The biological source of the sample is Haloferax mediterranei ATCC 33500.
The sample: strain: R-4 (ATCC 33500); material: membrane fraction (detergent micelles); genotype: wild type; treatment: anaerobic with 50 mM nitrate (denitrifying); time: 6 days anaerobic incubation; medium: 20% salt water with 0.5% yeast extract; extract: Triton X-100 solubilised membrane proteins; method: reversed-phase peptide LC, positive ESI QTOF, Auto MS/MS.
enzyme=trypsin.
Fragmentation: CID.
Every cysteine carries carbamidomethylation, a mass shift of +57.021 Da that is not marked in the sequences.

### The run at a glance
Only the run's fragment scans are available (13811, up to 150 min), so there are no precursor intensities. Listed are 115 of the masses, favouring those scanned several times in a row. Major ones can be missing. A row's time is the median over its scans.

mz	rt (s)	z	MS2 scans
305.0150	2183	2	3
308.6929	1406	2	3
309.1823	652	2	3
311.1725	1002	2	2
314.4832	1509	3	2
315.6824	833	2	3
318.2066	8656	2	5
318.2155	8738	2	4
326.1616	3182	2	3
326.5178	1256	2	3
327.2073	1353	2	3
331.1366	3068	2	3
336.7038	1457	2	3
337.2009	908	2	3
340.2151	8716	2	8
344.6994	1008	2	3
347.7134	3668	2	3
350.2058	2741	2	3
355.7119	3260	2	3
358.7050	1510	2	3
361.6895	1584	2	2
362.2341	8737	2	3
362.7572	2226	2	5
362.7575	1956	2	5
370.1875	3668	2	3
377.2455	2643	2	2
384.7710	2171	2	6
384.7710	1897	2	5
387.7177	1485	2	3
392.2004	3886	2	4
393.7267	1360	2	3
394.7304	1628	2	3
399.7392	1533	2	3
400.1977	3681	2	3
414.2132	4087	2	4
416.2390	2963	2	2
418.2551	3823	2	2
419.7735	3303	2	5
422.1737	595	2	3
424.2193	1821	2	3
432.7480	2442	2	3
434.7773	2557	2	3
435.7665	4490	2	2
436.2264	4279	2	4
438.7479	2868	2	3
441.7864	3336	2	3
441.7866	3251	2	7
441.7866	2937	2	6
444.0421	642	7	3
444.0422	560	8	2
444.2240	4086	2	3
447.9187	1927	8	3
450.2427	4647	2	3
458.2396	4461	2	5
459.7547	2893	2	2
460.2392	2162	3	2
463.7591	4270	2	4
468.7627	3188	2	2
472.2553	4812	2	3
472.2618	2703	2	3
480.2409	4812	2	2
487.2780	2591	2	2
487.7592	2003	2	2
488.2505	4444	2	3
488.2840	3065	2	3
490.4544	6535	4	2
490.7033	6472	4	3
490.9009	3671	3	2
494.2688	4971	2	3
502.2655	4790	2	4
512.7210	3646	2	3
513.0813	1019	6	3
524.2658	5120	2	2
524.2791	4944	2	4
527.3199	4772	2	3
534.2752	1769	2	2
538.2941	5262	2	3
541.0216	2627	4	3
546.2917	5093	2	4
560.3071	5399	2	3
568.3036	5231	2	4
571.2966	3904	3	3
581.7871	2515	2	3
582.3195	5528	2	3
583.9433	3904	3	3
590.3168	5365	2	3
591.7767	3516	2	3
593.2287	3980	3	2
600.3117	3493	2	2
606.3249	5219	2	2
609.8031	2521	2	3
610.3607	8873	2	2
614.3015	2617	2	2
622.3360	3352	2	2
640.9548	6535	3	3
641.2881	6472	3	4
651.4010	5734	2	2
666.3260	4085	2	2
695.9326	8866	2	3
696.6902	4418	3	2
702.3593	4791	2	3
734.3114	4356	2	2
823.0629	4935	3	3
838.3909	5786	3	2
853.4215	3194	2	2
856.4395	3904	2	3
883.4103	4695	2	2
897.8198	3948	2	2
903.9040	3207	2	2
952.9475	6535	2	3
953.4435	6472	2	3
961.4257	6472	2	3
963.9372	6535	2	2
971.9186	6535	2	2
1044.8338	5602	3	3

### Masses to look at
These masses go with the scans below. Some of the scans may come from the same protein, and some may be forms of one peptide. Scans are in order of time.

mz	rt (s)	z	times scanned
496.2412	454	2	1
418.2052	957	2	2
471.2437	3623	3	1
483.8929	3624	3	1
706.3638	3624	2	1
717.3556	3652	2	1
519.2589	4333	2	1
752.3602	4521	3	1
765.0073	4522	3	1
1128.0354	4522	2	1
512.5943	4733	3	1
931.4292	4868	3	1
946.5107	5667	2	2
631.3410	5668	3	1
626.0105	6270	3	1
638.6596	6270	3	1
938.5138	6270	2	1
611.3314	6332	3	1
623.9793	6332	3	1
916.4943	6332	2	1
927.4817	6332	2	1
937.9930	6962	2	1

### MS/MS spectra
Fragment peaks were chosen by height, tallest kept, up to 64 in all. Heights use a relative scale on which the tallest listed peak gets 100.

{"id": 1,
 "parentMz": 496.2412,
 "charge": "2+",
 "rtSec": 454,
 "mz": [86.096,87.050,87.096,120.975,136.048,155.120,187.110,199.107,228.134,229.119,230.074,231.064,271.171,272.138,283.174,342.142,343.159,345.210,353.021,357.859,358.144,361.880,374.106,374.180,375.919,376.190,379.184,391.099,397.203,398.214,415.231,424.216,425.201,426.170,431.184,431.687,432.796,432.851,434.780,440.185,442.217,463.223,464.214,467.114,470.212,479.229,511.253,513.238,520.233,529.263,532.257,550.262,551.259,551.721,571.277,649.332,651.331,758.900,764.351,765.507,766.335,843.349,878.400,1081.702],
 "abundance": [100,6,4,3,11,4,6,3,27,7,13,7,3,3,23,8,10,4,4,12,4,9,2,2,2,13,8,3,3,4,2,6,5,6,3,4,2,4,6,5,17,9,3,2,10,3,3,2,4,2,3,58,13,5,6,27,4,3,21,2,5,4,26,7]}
Peaks accounted for:
  86.096 Imm-L/I
  228.134 b2
  272.138 y2-NH3
  343.159 b3
  376.190 y3
  424.216 b4-H2O
  425.201 b4-NH3
  431.184 y8-NH3++
  463.223 y4
  511.253 b5-H2O
  529.263 b5
  532.257 y5-H2O
  550.262 y5
  649.332 y6
  764.351 y7
  878.400 y8
Proposed sequence: INDVSSSNR
Estimated probability: 0.99
Could also be: none
Protein: Dipeptide/oligopeptide/nickel ABC transporter periplasmic substrate-binding protein (C439_05115, M0J317)

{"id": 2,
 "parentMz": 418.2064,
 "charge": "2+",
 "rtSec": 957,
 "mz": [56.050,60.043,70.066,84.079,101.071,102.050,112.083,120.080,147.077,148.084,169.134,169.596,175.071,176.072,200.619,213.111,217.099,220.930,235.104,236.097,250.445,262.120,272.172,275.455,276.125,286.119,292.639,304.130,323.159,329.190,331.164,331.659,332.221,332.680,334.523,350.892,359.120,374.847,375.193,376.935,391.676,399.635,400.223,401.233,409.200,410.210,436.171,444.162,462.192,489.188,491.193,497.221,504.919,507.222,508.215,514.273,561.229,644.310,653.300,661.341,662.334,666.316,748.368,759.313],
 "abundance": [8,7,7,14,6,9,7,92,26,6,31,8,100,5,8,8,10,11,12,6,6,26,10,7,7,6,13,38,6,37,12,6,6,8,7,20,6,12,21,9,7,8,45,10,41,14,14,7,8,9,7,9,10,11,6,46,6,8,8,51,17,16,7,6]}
Peaks accounted for:
  70.066 Imm-P
  120.080 Imm-F
  147.077 a2
  175.071 b2
  176.072 b2 13C
  200.619 y4++
  262.120 internal FN
  272.172 y2
  304.130 b3-H2O
  329.190 y3
  400.223 y4
  409.200 precursor-H2O++
  507.222 b5
  514.273 y5
  644.310 y6-NH3
  661.341 y6
  748.368 y7
Proposed sequence: SSFNAGPR
Estimated probability: 0.99
Could also be: none
Protein: Dipeptide/oligopeptide/nickel ABC transporter periplasmic substrate-binding protein (C439_05115, M0J317)

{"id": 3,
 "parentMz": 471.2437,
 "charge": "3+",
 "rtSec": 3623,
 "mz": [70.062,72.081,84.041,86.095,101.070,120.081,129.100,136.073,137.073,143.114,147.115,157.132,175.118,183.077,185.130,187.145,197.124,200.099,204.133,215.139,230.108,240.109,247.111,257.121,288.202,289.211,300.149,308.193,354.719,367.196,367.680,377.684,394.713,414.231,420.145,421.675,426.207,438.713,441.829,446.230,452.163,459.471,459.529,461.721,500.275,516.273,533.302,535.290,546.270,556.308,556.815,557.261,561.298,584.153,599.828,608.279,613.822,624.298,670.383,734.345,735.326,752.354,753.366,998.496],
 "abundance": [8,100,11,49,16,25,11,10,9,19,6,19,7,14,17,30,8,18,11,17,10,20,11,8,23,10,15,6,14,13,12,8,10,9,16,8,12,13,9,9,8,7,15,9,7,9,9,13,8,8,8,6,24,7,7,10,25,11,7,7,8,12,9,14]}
Peaks accounted for:
  72.081 Imm-V
  86.095 Imm-L/I
  101.070 Imm-Q
  120.081 Imm-F
  129.100 y1-H2O
  136.073 Imm-Y
  147.115 y1
  187.145 a2
  204.133 y2
  215.139 b2
  240.109 y4-NH3++
  367.196 y3
  367.680 y6-H2O++
  414.231 b4
  533.302 a5
  561.298 b5
  624.298 y5
  734.345 y6-H2O
  735.326 y6-NH3
  752.354 y6
  998.496 y8
Proposed sequence: TIAQFVQQEYGK
Estimated probability: 0.99
Could also be: none
Protein: Dipeptide/oligopeptide/nickel ABC transporter periplasmic substrate-binding protein (C439_05115, M0J317)

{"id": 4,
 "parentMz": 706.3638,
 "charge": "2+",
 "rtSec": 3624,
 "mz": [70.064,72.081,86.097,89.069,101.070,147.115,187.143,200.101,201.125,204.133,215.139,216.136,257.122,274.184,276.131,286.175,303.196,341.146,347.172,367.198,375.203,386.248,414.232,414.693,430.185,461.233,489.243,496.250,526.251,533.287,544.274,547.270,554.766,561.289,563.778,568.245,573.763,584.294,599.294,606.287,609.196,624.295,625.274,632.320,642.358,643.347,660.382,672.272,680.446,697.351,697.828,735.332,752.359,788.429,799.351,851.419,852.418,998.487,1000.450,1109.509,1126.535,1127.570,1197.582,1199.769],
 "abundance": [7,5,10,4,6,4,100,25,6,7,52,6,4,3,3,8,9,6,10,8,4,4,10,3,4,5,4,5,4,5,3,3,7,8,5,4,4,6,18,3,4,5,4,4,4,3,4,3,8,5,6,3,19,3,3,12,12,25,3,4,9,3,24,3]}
The same neutral mass as scan 3, in a different charge state and at about the same time. The peaks in common include that scan's b2, b4, y1, y2, y3, y5, y6 and y8.
Peaks accounted for:
  72.081 Imm-V
  86.097 Imm-L/I
  101.070 Imm-Q
  147.115 y1
  187.143 a2
  200.101 internal AQ
  204.133 y2
  215.139 b2
  257.122 internal QQ
  276.131 internal QF
  286.175 b3
  347.172 internal AQF
  367.198 y3
  375.203 internal QFV
  414.232 b4
  544.274 b5-NH3
  554.766 y9-H2O++
  563.778 y9++
  599.294 y10++
  606.287 y5-H2O
  624.295 y5
  642.358 b6-H2O
  643.347 b6-NH3
  697.351 precursor-H2O++
  735.332 y6-NH3
  752.359 y6
  788.429 b7
  851.419 y7
  852.418 y7 13C
  998.487 y8
  1109.509 y9-NH3
  1126.535 y9
  1197.582 y10
Proposed sequence: TIAQFVQQEYGK
Estimated probability: 0.99
Could also be: none
Protein: Dipeptide/oligopeptide/nickel ABC transporter periplasmic substrate-binding protein (C439_05115, M0J317)

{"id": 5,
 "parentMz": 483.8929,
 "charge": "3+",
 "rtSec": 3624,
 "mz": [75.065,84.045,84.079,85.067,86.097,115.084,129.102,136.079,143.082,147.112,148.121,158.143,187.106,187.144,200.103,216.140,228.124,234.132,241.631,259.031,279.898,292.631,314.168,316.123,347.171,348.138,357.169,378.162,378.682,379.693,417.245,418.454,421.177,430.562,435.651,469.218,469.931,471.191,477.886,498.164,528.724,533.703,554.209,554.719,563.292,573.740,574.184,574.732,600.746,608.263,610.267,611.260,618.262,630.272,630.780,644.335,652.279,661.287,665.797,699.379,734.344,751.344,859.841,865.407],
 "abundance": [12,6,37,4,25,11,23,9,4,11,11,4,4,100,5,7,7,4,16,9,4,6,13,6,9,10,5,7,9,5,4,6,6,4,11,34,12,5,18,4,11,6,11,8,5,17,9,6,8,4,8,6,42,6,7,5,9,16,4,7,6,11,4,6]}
Peaks accounted for: no ion series assigned
Proposed sequence: no confident match

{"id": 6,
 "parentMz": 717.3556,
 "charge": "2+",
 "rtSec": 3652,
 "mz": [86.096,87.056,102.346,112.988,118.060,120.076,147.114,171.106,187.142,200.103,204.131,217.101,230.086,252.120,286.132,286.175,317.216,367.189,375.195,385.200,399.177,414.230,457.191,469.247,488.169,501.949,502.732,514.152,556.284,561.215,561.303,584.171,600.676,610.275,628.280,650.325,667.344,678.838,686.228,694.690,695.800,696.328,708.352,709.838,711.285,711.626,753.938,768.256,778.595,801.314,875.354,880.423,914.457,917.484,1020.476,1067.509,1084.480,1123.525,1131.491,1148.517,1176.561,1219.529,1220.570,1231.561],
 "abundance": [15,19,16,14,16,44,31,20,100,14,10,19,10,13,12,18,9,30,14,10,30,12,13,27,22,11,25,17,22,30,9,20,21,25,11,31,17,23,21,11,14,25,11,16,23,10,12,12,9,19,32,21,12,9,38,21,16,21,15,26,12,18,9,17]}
Against scan 4, this peptide measures about 21.98 Da heavier. The peaks in common include scan 4's b3, b4, y1 and y2. Shifted by that mass: that scan's y8 to 1020.476, y9 to 1148.517.
Peaks accounted for:
  86.096 Imm-L/I
  147.114 y1
  187.142 a2
  204.131 y2
  286.175 b3
  414.230 b4
  561.303 b5
  628.280 y5-H2O
  708.352 precursor-H2O++
  1020.476 y8
  1067.509 b9
  1131.491 y9-NH3
  1148.517 y9
Proposed sequence: TIAQFVQQEYGK with a sodium ion in place of a proton (+21.982 Da) (unlocalised)
Estimated probability: 0.90
Could also be: none
Protein: Dipeptide/oligopeptide/nickel ABC transporter periplasmic substrate-binding protein (C439_05115, M0J317)

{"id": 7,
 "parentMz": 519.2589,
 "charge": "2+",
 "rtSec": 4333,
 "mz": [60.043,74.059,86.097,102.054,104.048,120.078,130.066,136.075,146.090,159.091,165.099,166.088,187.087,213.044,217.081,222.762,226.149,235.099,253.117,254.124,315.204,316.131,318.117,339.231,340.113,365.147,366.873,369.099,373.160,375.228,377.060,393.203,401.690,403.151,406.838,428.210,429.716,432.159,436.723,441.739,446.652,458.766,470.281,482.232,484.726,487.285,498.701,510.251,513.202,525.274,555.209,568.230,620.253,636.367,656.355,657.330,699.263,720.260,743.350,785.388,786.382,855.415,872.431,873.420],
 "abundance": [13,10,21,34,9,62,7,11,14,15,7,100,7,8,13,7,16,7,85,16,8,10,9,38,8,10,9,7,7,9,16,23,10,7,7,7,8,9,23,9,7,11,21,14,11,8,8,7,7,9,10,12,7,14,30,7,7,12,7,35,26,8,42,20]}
Peaks accounted for:
  86.097 Imm-L/I
  102.054 Imm-E
  120.078 Imm-F
  159.091 Imm-W
  166.088 y1
  217.081 internal ES
  253.117 y2
  316.131 internal WE
  393.203 b6++
  428.210 b7-NH3++
  436.723 b7++
  470.281 b4
  510.251 precursor-H2O++
  568.230 y4
  656.355 b5
  785.388 b6
  855.415 b7-NH3
  872.431 b7
Proposed sequence: KPIMWESF
Estimated probability: 0.80
Could also be: none
Protein: Dipeptide/oligopeptide/nickel ABC transporter periplasmic substrate-binding protein (C439_05115, M0J317), if the peptide is right

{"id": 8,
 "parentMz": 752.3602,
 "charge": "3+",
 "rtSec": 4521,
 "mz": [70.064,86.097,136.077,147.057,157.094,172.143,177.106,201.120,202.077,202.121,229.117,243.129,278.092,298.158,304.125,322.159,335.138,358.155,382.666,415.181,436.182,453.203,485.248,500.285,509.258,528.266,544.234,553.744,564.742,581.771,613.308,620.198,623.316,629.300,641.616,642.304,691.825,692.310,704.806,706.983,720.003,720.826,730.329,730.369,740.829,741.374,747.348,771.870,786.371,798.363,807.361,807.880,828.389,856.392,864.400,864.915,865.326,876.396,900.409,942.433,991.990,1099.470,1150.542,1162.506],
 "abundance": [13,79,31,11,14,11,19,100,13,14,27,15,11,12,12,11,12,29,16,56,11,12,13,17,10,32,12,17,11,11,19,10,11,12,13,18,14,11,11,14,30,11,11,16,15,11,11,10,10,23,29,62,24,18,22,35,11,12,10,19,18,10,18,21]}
Peaks accounted for:
  70.064 Imm-P
  86.097 Imm-L/I
  136.077 Imm-Y
  201.120 a2
  229.117 b2
  243.129 y3++
  358.155 b3
  415.181 b4
  485.248 y3
  528.266 b5
  581.771 y9++
  613.308 y4
  629.300 y10-H2O++
  642.304 b6
  741.374 y5
  828.389 y6
  864.400 y15++
  876.396 b9-NH3
  942.433 y7
  1162.506 y9
Proposed sequence: DIEGINPGPSIGYNSQQYFR
Estimated probability: 0.99
Could also be: none
Protein: Dipeptide/oligopeptide/nickel ABC transporter periplasmic substrate-binding protein (C439_05115, M0J317)

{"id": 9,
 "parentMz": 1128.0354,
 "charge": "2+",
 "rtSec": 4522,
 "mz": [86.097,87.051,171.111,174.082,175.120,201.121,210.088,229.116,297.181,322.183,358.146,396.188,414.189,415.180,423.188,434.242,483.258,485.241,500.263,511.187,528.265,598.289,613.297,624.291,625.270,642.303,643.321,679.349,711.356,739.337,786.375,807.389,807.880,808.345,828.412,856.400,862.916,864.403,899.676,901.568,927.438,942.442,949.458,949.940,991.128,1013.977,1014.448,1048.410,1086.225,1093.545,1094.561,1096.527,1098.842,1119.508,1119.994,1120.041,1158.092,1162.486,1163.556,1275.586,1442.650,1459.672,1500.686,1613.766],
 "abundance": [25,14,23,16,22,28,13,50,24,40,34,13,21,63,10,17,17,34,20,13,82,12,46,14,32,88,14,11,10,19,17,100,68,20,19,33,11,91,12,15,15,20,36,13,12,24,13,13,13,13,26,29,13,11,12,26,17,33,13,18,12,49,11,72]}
Same neutral mass as scan 8, in a different charge state and at about the same time. Shared peaks include scan 8's b2, b4, b5, b6, y3, y4, y7 and y15++.
Peaks accounted for:
  86.097 Imm-L/I
  171.111 internal GI
  175.120 y1
  201.121 a2
  229.116 b2
  322.183 y2
  415.180 b4
  485.241 y3
  528.265 b5
  613.297 y4
  624.291 b6-H2O
  625.270 b6-NH3
  642.303 b6
  807.389 y14++
  828.412 y6
  864.403 y15++
  942.442 y7
  949.458 y17++
  1013.977 y18++
  1093.545 b11
  1119.508 precursor-NH3++
  1275.586 y10
  1442.650 y12-NH3
  1459.672 y12
  1613.766 y14
Proposed sequence: DIEGINPGPSIGYNSQQYFR
Estimated probability: 0.99
Could also be: none
Protein: Dipeptide/oligopeptide/nickel ABC transporter periplasmic substrate-binding protein (C439_05115, M0J317)

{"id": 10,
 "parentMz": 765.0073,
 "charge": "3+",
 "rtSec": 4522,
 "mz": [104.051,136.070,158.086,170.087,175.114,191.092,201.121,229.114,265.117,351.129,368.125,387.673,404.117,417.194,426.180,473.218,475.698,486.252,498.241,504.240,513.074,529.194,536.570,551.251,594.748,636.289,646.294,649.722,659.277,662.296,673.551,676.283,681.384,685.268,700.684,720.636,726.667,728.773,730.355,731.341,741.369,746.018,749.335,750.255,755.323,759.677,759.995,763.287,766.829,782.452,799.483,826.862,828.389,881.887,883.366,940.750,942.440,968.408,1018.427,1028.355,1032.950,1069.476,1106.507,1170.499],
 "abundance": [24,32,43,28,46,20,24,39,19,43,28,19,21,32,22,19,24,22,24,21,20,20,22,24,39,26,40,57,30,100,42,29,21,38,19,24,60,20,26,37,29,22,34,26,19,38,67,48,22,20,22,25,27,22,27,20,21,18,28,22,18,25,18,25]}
Peaks accounted for:
  201.121 a2
  229.114 b2
  726.667 y19+++
  730.355 y12++
  741.369 y5
  828.389 y6
  942.440 y7
  1018.427 b10
  1032.950 y18++
  1170.499 b12-H2O
Proposed sequence: DIEGINPGPSIGYNSQQYFR with a calcium ion in place of two protons (+37.947 Da); the site is not settled
Estimated probability: 0.40
Could also be: none
Protein: Dipeptide/oligopeptide/nickel ABC transporter periplasmic substrate-binding protein (C439_05115, M0J317), if the peptide is right

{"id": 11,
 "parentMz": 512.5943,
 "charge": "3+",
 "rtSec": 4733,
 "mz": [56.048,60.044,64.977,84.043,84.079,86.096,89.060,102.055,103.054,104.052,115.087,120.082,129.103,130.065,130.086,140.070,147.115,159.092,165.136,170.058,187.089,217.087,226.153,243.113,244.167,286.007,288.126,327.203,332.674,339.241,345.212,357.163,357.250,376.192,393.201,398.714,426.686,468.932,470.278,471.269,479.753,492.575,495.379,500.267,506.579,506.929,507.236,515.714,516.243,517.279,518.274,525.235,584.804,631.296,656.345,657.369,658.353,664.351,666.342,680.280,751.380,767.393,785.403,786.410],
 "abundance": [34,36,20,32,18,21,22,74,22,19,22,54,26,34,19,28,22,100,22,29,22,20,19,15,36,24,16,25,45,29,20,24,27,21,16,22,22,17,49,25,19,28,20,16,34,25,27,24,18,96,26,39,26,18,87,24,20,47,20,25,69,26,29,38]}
Peaks accounted for:
  60.044 Imm-S
  86.096 Imm-L/I
  102.055 Imm-E
  104.052 Imm-M
  120.082 Imm-F
  129.103 y1-H2O
  130.086 y1-NH3
  147.115 y1
  159.092 Imm-W
  226.153 b2
  244.167 y2
  332.674 y5++
  339.241 b3
  357.250 y3
  376.192 y6++
  393.201 b6++
  470.278 b4
  506.929 precursor-NH3+++
  517.279 y4
  525.235 y8-NH3++
  664.351 y5
  751.380 y6
  767.393 b6-H2O
  785.403 b6
Proposed sequence: KPIMWESFCLPK
Estimated probability: 0.99
Could also be: none
Protein: Dipeptide/oligopeptide/nickel ABC transporter periplasmic substrate-binding protein (C439_05115, M0J317)

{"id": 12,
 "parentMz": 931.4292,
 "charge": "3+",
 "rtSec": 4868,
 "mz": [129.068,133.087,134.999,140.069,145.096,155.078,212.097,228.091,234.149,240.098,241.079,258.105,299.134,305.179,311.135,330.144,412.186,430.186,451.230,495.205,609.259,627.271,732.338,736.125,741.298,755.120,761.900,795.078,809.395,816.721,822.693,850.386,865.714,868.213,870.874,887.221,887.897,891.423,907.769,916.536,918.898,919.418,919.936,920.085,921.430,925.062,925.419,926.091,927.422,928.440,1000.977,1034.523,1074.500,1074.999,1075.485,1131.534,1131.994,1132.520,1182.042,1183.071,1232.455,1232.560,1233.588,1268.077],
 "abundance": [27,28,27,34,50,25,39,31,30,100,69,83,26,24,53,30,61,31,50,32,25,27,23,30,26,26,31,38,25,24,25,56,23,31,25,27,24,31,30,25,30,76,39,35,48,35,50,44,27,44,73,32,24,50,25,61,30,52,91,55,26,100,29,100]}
Peaks accounted for:
  234.149 y2
  240.098 b2-H2O
  241.079 b2-NH3
  258.105 b2
  305.179 y3
  311.135 b3-H2O
  412.186 b4-H2O
  430.186 b4
  627.271 b6-H2O
  809.395 y15++
  850.386 y8
  870.874 b15-H2O++
  919.418 y17++
  921.430 y9
  925.419 precursor-H2O+++
  927.422 b16-H2O++
  1000.977 y18++
  1034.523 y10
  1074.500 y19++
  1074.999 y19++ 13C
  1131.534 y20++
  1182.042 y21++
  1232.560 y22++
  1268.077 y23++
Proposed sequence: EQATTNFYGYRPSENIAGMLDEASK
Estimated probability: 0.99
Could also be: none
Protein: Dipeptide/oligopeptide/nickel ABC transporter periplasmic substrate-binding protein (C439_05115, M0J317)

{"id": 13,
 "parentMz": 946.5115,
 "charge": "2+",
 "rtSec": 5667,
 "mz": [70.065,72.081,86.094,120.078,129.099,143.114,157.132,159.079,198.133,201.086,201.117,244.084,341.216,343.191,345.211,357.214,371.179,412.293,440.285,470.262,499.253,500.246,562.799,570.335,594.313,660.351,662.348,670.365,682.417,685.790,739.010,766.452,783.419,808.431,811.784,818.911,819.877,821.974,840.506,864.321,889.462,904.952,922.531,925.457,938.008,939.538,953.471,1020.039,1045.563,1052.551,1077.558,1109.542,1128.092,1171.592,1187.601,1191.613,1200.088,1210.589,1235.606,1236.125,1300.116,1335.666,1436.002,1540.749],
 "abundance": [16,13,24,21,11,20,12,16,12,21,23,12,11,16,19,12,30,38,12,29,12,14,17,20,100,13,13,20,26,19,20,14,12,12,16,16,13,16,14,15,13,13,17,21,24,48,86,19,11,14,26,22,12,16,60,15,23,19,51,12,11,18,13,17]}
Peaks accounted for:
  70.065 Imm-P
  72.081 Imm-V
  86.094 Imm-L/I
  120.078 Imm-F
  143.114 a2
  341.216 b4
  440.285 b5
  662.348 y12++
  682.417 b7
  939.538 b10
  953.471 y8
  1045.563 y10-CH4SO
  1052.551 y9
Proposed sequence: LGIGVELTGVPFNTM(+15.99)LSK
Estimated probability: 0.90
Could also be: none
Protein: Dipeptide/oligopeptide/nickel ABC transporter periplasmic substrate-binding protein (C439_05115, M0J317)

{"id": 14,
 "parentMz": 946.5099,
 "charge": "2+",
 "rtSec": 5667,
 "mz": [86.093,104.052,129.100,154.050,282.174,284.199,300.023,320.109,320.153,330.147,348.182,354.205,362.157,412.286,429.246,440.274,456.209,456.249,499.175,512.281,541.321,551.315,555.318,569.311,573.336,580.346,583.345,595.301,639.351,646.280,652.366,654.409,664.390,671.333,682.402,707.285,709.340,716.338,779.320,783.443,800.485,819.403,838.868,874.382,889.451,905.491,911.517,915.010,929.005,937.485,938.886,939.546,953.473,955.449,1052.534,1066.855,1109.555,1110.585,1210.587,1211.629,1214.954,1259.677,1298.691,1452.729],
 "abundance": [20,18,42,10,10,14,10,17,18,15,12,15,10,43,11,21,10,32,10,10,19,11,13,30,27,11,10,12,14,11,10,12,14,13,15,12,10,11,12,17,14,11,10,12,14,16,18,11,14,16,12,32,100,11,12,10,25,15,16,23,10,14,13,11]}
Same precursor as scan 13 and at about the same time. The peaks in common include scan 13's b7, b10, y8 and y9.
Peaks accounted for:
  104.052 Imm-M
  129.100 y1-H2O
  284.199 b3
  551.315 b6-H2O
  595.301 y5
  654.409 a7
  664.390 b7-H2O
  682.402 b7
  709.340 y6
  783.443 b8
  937.485 precursor-H2O++
  939.546 b10
  953.473 y8
  1052.534 y9
  1109.555 y10
  1210.587 y11
  1452.729 y13
Proposed sequence: LGIGVELTGVPFNTM(+15.99)LSK
Estimated probability: 0.90
Could also be: none
Protein: Dipeptide/oligopeptide/nickel ABC transporter periplasmic substrate-binding protein (C439_05115, M0J317)

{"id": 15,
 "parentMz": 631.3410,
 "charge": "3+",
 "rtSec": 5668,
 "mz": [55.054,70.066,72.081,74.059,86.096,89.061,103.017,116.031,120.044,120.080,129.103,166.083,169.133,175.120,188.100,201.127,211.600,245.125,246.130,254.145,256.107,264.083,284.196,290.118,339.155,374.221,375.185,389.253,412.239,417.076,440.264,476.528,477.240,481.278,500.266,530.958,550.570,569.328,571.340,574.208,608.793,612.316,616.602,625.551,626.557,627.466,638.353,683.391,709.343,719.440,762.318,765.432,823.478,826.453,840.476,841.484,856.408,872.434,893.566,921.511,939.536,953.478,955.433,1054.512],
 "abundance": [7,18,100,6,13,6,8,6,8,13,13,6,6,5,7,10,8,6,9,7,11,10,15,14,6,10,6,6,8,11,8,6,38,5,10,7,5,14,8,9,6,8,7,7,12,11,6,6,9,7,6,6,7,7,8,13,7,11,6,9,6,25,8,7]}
The same neutral mass as scan 14, at another charge and at about the same time. Shared peaks include that scan's b3, b10, y6 and y8.
Peaks accounted for:
  70.066 Imm-P
  72.081 Imm-V
  74.059 y1++
  86.096 Imm-L/I
  120.080 Imm-F
  129.103 y1-H2O
  245.125 internal PF
  284.196 b3
  477.240 y8++
  569.328 b6
  709.343 y6
  765.432 b8-H2O
  840.476 b9
  856.408 y7
  939.536 b10
  953.478 y8
Proposed sequence: LGIGVELTGVPFNTM(+15.99)LSK
Estimated probability: 0.90
Could also be: none
Protein: Dipeptide/oligopeptide/nickel ABC transporter periplasmic substrate-binding protein (C439_05115, M0J317)

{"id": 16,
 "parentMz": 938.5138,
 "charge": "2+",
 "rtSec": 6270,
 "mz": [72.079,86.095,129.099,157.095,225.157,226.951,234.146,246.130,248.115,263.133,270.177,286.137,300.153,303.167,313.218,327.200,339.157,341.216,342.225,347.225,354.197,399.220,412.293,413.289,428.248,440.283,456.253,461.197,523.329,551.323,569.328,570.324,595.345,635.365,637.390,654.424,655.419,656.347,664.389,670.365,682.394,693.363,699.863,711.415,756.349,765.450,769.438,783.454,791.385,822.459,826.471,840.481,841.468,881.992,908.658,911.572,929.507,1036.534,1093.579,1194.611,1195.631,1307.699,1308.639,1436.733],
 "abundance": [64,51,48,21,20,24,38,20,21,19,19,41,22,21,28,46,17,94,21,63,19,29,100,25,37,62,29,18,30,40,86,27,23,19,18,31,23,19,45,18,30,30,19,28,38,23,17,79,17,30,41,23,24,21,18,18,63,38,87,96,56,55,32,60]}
Compared with scan 15, this peptide measures about 15.99 Da lighter. Recurring here: that scan's b6 and b9. Moved by the same mass: scan 15's y6 to 693.363.
Peaks accounted for:
  72.079 Imm-V
  86.095 Imm-L/I
  157.095 internal GV
  234.146 y2
  270.177 internal IGV
  286.137 internal GVE
  327.200 internal GIGV
  341.216 b4
  347.225 y3
  399.220 internal IGVE
  412.293 a5
  440.283 b5
  551.323 b6-H2O
  569.328 b6
  664.389 b7-H2O
  693.363 y6
  765.450 b8-H2O
  783.454 b8
  822.459 b9-H2O
  840.481 b9
  929.507 precursor-H2O++
  1036.534 y9
  1093.579 y10
  1194.611 y11
  1307.699 y12
  1436.733 y13
Proposed sequence: LGIGVELTGVPFNTMLSK
Estimated probability: 0.98
Could also be: none
Protein: Dipeptide/oligopeptide/nickel ABC transporter periplasmic substrate-binding protein (C439_05115, M0J317)

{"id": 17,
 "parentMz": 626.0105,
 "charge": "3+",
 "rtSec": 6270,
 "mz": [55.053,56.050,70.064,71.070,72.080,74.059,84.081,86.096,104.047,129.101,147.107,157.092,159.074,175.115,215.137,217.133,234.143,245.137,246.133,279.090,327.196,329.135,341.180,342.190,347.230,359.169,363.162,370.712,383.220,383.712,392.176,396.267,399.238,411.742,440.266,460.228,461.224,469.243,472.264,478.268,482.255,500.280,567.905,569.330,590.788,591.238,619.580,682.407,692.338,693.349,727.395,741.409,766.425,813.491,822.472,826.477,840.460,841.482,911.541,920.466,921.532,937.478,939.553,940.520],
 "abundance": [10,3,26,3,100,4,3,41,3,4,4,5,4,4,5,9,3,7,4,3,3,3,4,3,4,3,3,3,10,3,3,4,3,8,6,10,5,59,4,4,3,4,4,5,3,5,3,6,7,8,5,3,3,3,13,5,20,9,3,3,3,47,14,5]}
Same neutral mass as scan 16, in a different charge state and at about the same time. The peaks in common include that scan's b6, y2, y3 and y6.
Peaks accounted for:
  70.064 Imm-P
  72.080 Imm-V
  74.059 y1++
  84.081 Imm-K-NH3
  86.096 Imm-L/I
  129.101 y1-H2O
  159.074 internal TG
  215.137 internal LT
  234.143 y2
  347.230 y3
  359.169 internal PFN
  363.162 internal FNT
  469.243 y8++
  478.268 y4
  569.330 b6
  682.407 b7
  693.349 y6
  822.472 b9-H2O
  920.466 y8-NH3
  921.532 b10-H2O
  937.478 y8
  939.553 b10
Proposed sequence: LGIGVELTGVPFNTMLSK
Estimated probability: 0.90
Could also be: none
Protein: Dipeptide/oligopeptide/nickel ABC transporter periplasmic substrate-binding protein (C439_05115, M0J317)

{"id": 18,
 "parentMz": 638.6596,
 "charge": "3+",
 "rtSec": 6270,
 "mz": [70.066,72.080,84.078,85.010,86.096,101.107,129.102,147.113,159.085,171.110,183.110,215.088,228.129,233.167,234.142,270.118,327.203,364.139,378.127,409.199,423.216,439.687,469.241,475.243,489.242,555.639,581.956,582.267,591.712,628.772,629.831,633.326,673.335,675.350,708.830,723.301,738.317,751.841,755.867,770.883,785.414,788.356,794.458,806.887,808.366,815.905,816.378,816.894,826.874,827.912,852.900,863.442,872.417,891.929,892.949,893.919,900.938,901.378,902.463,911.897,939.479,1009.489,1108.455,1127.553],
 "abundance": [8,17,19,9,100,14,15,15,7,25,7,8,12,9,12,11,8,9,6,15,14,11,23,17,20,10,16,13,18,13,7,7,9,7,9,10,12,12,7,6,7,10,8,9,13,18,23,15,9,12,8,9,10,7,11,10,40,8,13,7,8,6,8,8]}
Peaks accounted for:
  70.066 Imm-P
  72.080 Imm-V
  86.096 Imm-L/I
  101.107 Imm-K
  129.102 y1-H2O
  147.113 y1
  171.110 b2
  234.142 y2
  469.241 y8++
  581.956 y16+++
  675.350 y6-H2O
  806.887 y15-H2O++
  815.905 y15++
  863.442 y16-H2O++
  872.417 y16++
  891.929 y17-H2O++
  900.938 y17++
Proposed sequence: LGIGVELTGVPFNTMLSK with a calcium ion in place of two protons (+37.947 Da); the site is not settled
Estimated probability: 0.40
Could also be: none
Protein: Dipeptide/oligopeptide/nickel ABC transporter periplasmic substrate-binding protein (C439_05115, M0J317), if the peptide is right

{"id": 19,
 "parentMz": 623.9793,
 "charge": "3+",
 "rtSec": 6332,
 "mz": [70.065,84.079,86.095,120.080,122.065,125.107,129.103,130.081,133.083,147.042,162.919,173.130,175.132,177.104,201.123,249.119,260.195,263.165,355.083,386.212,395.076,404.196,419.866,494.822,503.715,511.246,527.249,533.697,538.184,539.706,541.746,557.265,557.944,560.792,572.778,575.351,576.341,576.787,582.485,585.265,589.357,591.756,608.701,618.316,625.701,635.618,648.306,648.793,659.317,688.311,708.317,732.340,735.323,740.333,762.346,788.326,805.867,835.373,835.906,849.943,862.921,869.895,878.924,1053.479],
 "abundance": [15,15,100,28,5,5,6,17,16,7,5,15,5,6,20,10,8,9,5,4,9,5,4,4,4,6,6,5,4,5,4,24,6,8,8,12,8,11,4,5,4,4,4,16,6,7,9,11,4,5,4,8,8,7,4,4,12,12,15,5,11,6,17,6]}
Peaks accounted for:
  70.065 Imm-P
  84.079 Imm-K-NH3
  86.095 Imm-L/I
  120.080 Imm-F
  129.103 y1-H2O
  173.130 a2
  201.123 b2
  260.195 y2
  527.249 y9++
  575.351 y5
  878.924 y15++
  1053.479 y9
Proposed sequence: LSFEVQLPEVDPAFIK with a calcium ion in place of two protons (+37.947 Da) (unlocalised)
Estimated probability: 0.30
Could also be: none
Protein: Dipeptide/oligopeptide/nickel ABC transporter periplasmic substrate-binding protein (C439_05115, M0J317), if the peptide is right

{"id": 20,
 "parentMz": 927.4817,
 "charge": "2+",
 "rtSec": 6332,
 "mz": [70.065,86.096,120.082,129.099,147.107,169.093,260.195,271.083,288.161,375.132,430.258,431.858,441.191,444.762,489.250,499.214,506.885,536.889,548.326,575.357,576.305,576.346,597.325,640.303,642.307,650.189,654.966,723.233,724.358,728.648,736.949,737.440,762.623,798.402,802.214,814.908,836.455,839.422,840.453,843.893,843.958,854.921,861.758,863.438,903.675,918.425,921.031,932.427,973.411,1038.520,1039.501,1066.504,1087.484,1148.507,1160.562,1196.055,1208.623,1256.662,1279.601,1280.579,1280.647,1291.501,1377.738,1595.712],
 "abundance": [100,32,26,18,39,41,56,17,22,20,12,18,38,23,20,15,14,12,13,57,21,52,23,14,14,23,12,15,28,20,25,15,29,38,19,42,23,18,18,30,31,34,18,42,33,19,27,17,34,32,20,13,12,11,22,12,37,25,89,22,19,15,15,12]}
Peaks accounted for: no ion series assigned
Proposed sequence: unknown

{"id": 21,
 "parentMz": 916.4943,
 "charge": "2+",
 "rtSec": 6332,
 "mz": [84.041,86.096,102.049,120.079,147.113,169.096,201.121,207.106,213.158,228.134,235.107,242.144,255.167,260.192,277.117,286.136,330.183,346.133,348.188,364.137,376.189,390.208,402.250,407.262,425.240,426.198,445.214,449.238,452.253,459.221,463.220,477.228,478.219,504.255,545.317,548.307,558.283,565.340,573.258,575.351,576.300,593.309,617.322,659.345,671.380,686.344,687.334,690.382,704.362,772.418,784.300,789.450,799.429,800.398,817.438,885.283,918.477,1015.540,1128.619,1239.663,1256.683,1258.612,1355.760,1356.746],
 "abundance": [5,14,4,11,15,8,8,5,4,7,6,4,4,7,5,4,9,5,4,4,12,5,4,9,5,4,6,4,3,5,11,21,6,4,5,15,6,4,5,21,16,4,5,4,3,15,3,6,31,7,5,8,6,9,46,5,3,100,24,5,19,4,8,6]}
Peaks accounted for:
  86.096 Imm-L/I
  120.079 Imm-F
  147.113 y1
  169.096 internal PA
  201.121 b2
  228.134 internal VQ
  235.107 internal SF
  260.192 y2
  277.117 internal FE
  330.183 b3-H2O
  348.188 b3
  407.262 y3
  449.238 a4
  459.221 b4-H2O
  477.228 b4
  548.307 a5
  558.283 b5-H2O
  575.351 y5
  576.300 b5
  686.344 b6-H2O
  687.334 b6-NH3
  690.382 y6
  704.362 b6
  772.418 y7-NH3
  789.450 y7
  799.429 b7-H2O
  800.398 b7-NH3
  817.438 b7
  918.477 y8
  1015.540 y9
  1128.619 y10
  1239.663 y11-NH3
  1256.683 y11
  1355.760 y12
Proposed sequence: LSFEVQLPEVDPAFIK
Estimated probability: 0.99
Could also be: none
Protein: Dipeptide/oligopeptide/nickel ABC transporter periplasmic substrate-binding protein (C439_05115, M0J317)

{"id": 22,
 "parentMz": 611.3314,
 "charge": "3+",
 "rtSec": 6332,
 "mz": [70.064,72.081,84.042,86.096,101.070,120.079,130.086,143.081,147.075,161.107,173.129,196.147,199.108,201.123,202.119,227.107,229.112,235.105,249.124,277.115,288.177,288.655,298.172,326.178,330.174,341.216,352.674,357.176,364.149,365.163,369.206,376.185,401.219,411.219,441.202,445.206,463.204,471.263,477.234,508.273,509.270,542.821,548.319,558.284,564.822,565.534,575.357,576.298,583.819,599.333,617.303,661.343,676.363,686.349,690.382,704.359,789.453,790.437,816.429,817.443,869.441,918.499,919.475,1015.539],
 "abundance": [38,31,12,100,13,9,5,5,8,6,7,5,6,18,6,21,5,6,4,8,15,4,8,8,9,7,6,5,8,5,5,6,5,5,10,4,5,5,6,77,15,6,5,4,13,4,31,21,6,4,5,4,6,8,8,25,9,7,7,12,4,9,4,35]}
The same neutral mass as scan 21, in a different charge state and at about the same time. Shared peaks include that scan's b4, b5, b6, b7, y5, y6, y7 and y9.
Peaks accounted for:
  70.064 Imm-P
  72.081 Imm-V
  86.096 Imm-L/I
  101.070 Imm-Q
  120.079 Imm-F
  130.086 y1-NH3
  173.129 a2
  201.123 b2
  235.105 internal SF
  288.177 y5++
  341.216 internal VQL
  357.176 internal EVQ
  364.149 internal SFE
  376.185 internal FEV
  477.234 b4
  508.273 y9++
  558.284 b5-H2O
  564.822 y10++
  575.357 y5
  576.298 b5
  676.363 a6
  686.349 b6-H2O
  690.382 y6
  704.359 b6
  789.453 y7
  816.429 y14++
  817.443 b7
  918.499 y8
  1015.539 y9
Proposed sequence: LSFEVQLPEVDPAFIK
Estimated probability: 0.99
Could also be: none
Protein: Dipeptide/oligopeptide/nickel ABC transporter periplasmic substrate-binding protein (C439_05115, M0J317)

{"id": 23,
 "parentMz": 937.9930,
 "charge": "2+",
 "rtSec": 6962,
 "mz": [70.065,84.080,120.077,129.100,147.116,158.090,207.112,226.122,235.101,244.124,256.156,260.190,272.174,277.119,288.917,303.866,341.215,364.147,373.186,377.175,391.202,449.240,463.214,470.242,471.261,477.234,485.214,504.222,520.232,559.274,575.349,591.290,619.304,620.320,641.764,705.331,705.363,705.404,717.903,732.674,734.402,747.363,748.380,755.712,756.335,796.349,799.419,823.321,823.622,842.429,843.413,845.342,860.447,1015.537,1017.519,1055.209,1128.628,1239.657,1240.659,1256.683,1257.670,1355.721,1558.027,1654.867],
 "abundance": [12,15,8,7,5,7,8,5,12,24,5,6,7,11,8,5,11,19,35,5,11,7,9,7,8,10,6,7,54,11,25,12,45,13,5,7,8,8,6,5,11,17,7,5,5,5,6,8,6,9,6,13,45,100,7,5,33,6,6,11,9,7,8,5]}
Compared with scan 21, this peptide measures about 43.00 Da heavier. Shared peaks include scan 21's y1, y5, y9, y10 and y11. Shifted by that mass: scan 21's b2 to 244.124, b4 to 520.232, b5 to 619.304, b6 to 747.363, b7 to 860.447.
Peaks accounted for:
  70.065 Imm-P
  84.080 Imm-K-NH3
  129.100 a1
  147.116 y1
  226.122 b2-H2O
  244.124 b2
  277.119 internal FE
  341.215 internal VQL
  364.147 internal SFE
  373.186 b3-H2O
  391.202 b3
  463.214 internal SFEV
  520.232 b4
  575.349 y5
  619.304 b5
  620.320 y11-NH3++
  734.402 y13-NH3++
  747.363 b6
  842.429 b7-H2O
  843.413 b7-NH3
  860.447 b7
  1015.537 y9
  1128.628 y10
  1239.657 y11-NH3
  1240.659 y11-NH3 13C
  1256.683 y11
Proposed sequence: (+43.01)-LSFEVQLPEVDPAFIK
Estimated probability: 0.85
Could also be: none
Protein: Dipeptide/oligopeptide/nickel ABC transporter periplasmic substrate-binding protein (C439_05115, M0J317)

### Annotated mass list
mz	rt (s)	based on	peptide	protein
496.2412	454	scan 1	INDVSSSNR	Dipeptide/oligopeptide/nickel ABC transporter periplasmic substrate-binding protein (M0J317)
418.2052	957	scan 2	SSFNAGPR	Dipeptide/oligopeptide/nickel ABC transporter periplasmic substrate-binding protein (M0J317)
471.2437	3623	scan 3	TIAQFVQQEYGK	Dipeptide/oligopeptide/nickel ABC transporter periplasmic substrate-binding protein (M0J317)
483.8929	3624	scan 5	unknown	-
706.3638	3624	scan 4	TIAQFVQQEYGK	Dipeptide/oligopeptide/nickel ABC transporter periplasmic substrate-binding protein (M0J317)
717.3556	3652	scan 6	TIAQFVQQEYGK plus a sodium ion in place of a proton (+21.982 Da), site not determined	Dipeptide/oligopeptide/nickel ABC transporter periplasmic substrate-binding protein (M0J317)
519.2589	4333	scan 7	KPIMWESF (uncertain)	Dipeptide/oligopeptide/nickel ABC transporter periplasmic substrate-binding protein (M0J317), if the peptide is right
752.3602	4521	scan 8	DIEGINPGPSIGYNSQQYFR	Dipeptide/oligopeptide/nickel ABC transporter periplasmic substrate-binding protein (M0J317)
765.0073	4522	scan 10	DIEGINPGPSIGYNSQQYFR, carrying a calcium ion in place of two protons (+37.947 Da) at an undetermined site (only a guess)	Dipeptide/oligopeptide/nickel ABC transporter periplasmic substrate-binding protein (M0J317), if the peptide is right
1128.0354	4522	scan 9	DIEGINPGPSIGYNSQQYFR	Dipeptide/oligopeptide/nickel ABC transporter periplasmic substrate-binding protein (M0J317)
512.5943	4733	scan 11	KPIMWESFCLPK	Dipeptide/oligopeptide/nickel ABC transporter periplasmic substrate-binding protein (M0J317)
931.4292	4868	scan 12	EQATTNFYGYRPSENIAGMLDEASK	Dipeptide/oligopeptide/nickel ABC transporter periplasmic substrate-binding protein (M0J317)
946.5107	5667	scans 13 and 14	LGIGVELTGVPFNTM(+15.99)LSK	Dipeptide/oligopeptide/nickel ABC transporter periplasmic substrate-binding protein (M0J317)
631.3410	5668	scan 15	LGIGVELTGVPFNTM(+15.99)LSK	Dipeptide/oligopeptide/nickel ABC transporter periplasmic substrate-binding protein (M0J317)
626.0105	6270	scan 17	LGIGVELTGVPFNTMLSK	Dipeptide/oligopeptide/nickel ABC transporter periplasmic substrate-binding protein (M0J317)
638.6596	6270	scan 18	LGIGVELTGVPFNTMLSK, carrying a calcium ion in place of two protons (+37.947 Da) at an undetermined site (only a guess)	Dipeptide/oligopeptide/nickel ABC transporter periplasmic substrate-binding protein (M0J317), if the peptide is right
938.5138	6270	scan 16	LGIGVELTGVPFNTMLSK	Dipeptide/oligopeptide/nickel ABC transporter periplasmic substrate-binding protein (M0J317)
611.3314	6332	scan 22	LSFEVQLPEVDPAFIK	Dipeptide/oligopeptide/nickel ABC transporter periplasmic substrate-binding protein (M0J317)
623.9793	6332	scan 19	LSFEVQLPEVDPAFIK + a calcium ion in place of two protons (+37.947 Da) (site open) (only a guess)	Dipeptide/oligopeptide/nickel ABC transporter periplasmic substrate-binding protein (M0J317), if the peptide is right
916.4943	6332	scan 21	LSFEVQLPEVDPAFIK	Dipeptide/oligopeptide/nickel ABC transporter periplasmic substrate-binding protein (M0J317)
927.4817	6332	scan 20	unknown	-
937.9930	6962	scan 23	(+43.01)-LSFEVQLPEVDPAFIK	Dipeptide/oligopeptide/nickel ABC transporter periplasmic substrate-binding protein (M0J317)

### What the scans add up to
- Scans 1, 2, 3, 4, 6, 8, 9, 11, 12, 13, 14, 15, 16, 17, 21, 22 and 23: 8 peptides of Dipeptide/oligopeptide/nickel ABC transporter periplasmic substrate-binding protein (C439_05115, M0J317). These scans cover residues 67-96, 111-118, 156-180, 219-238, 267-275 and 368-395 of its 604 residues. Scans 7, 10, 18 and 19 may belong here too.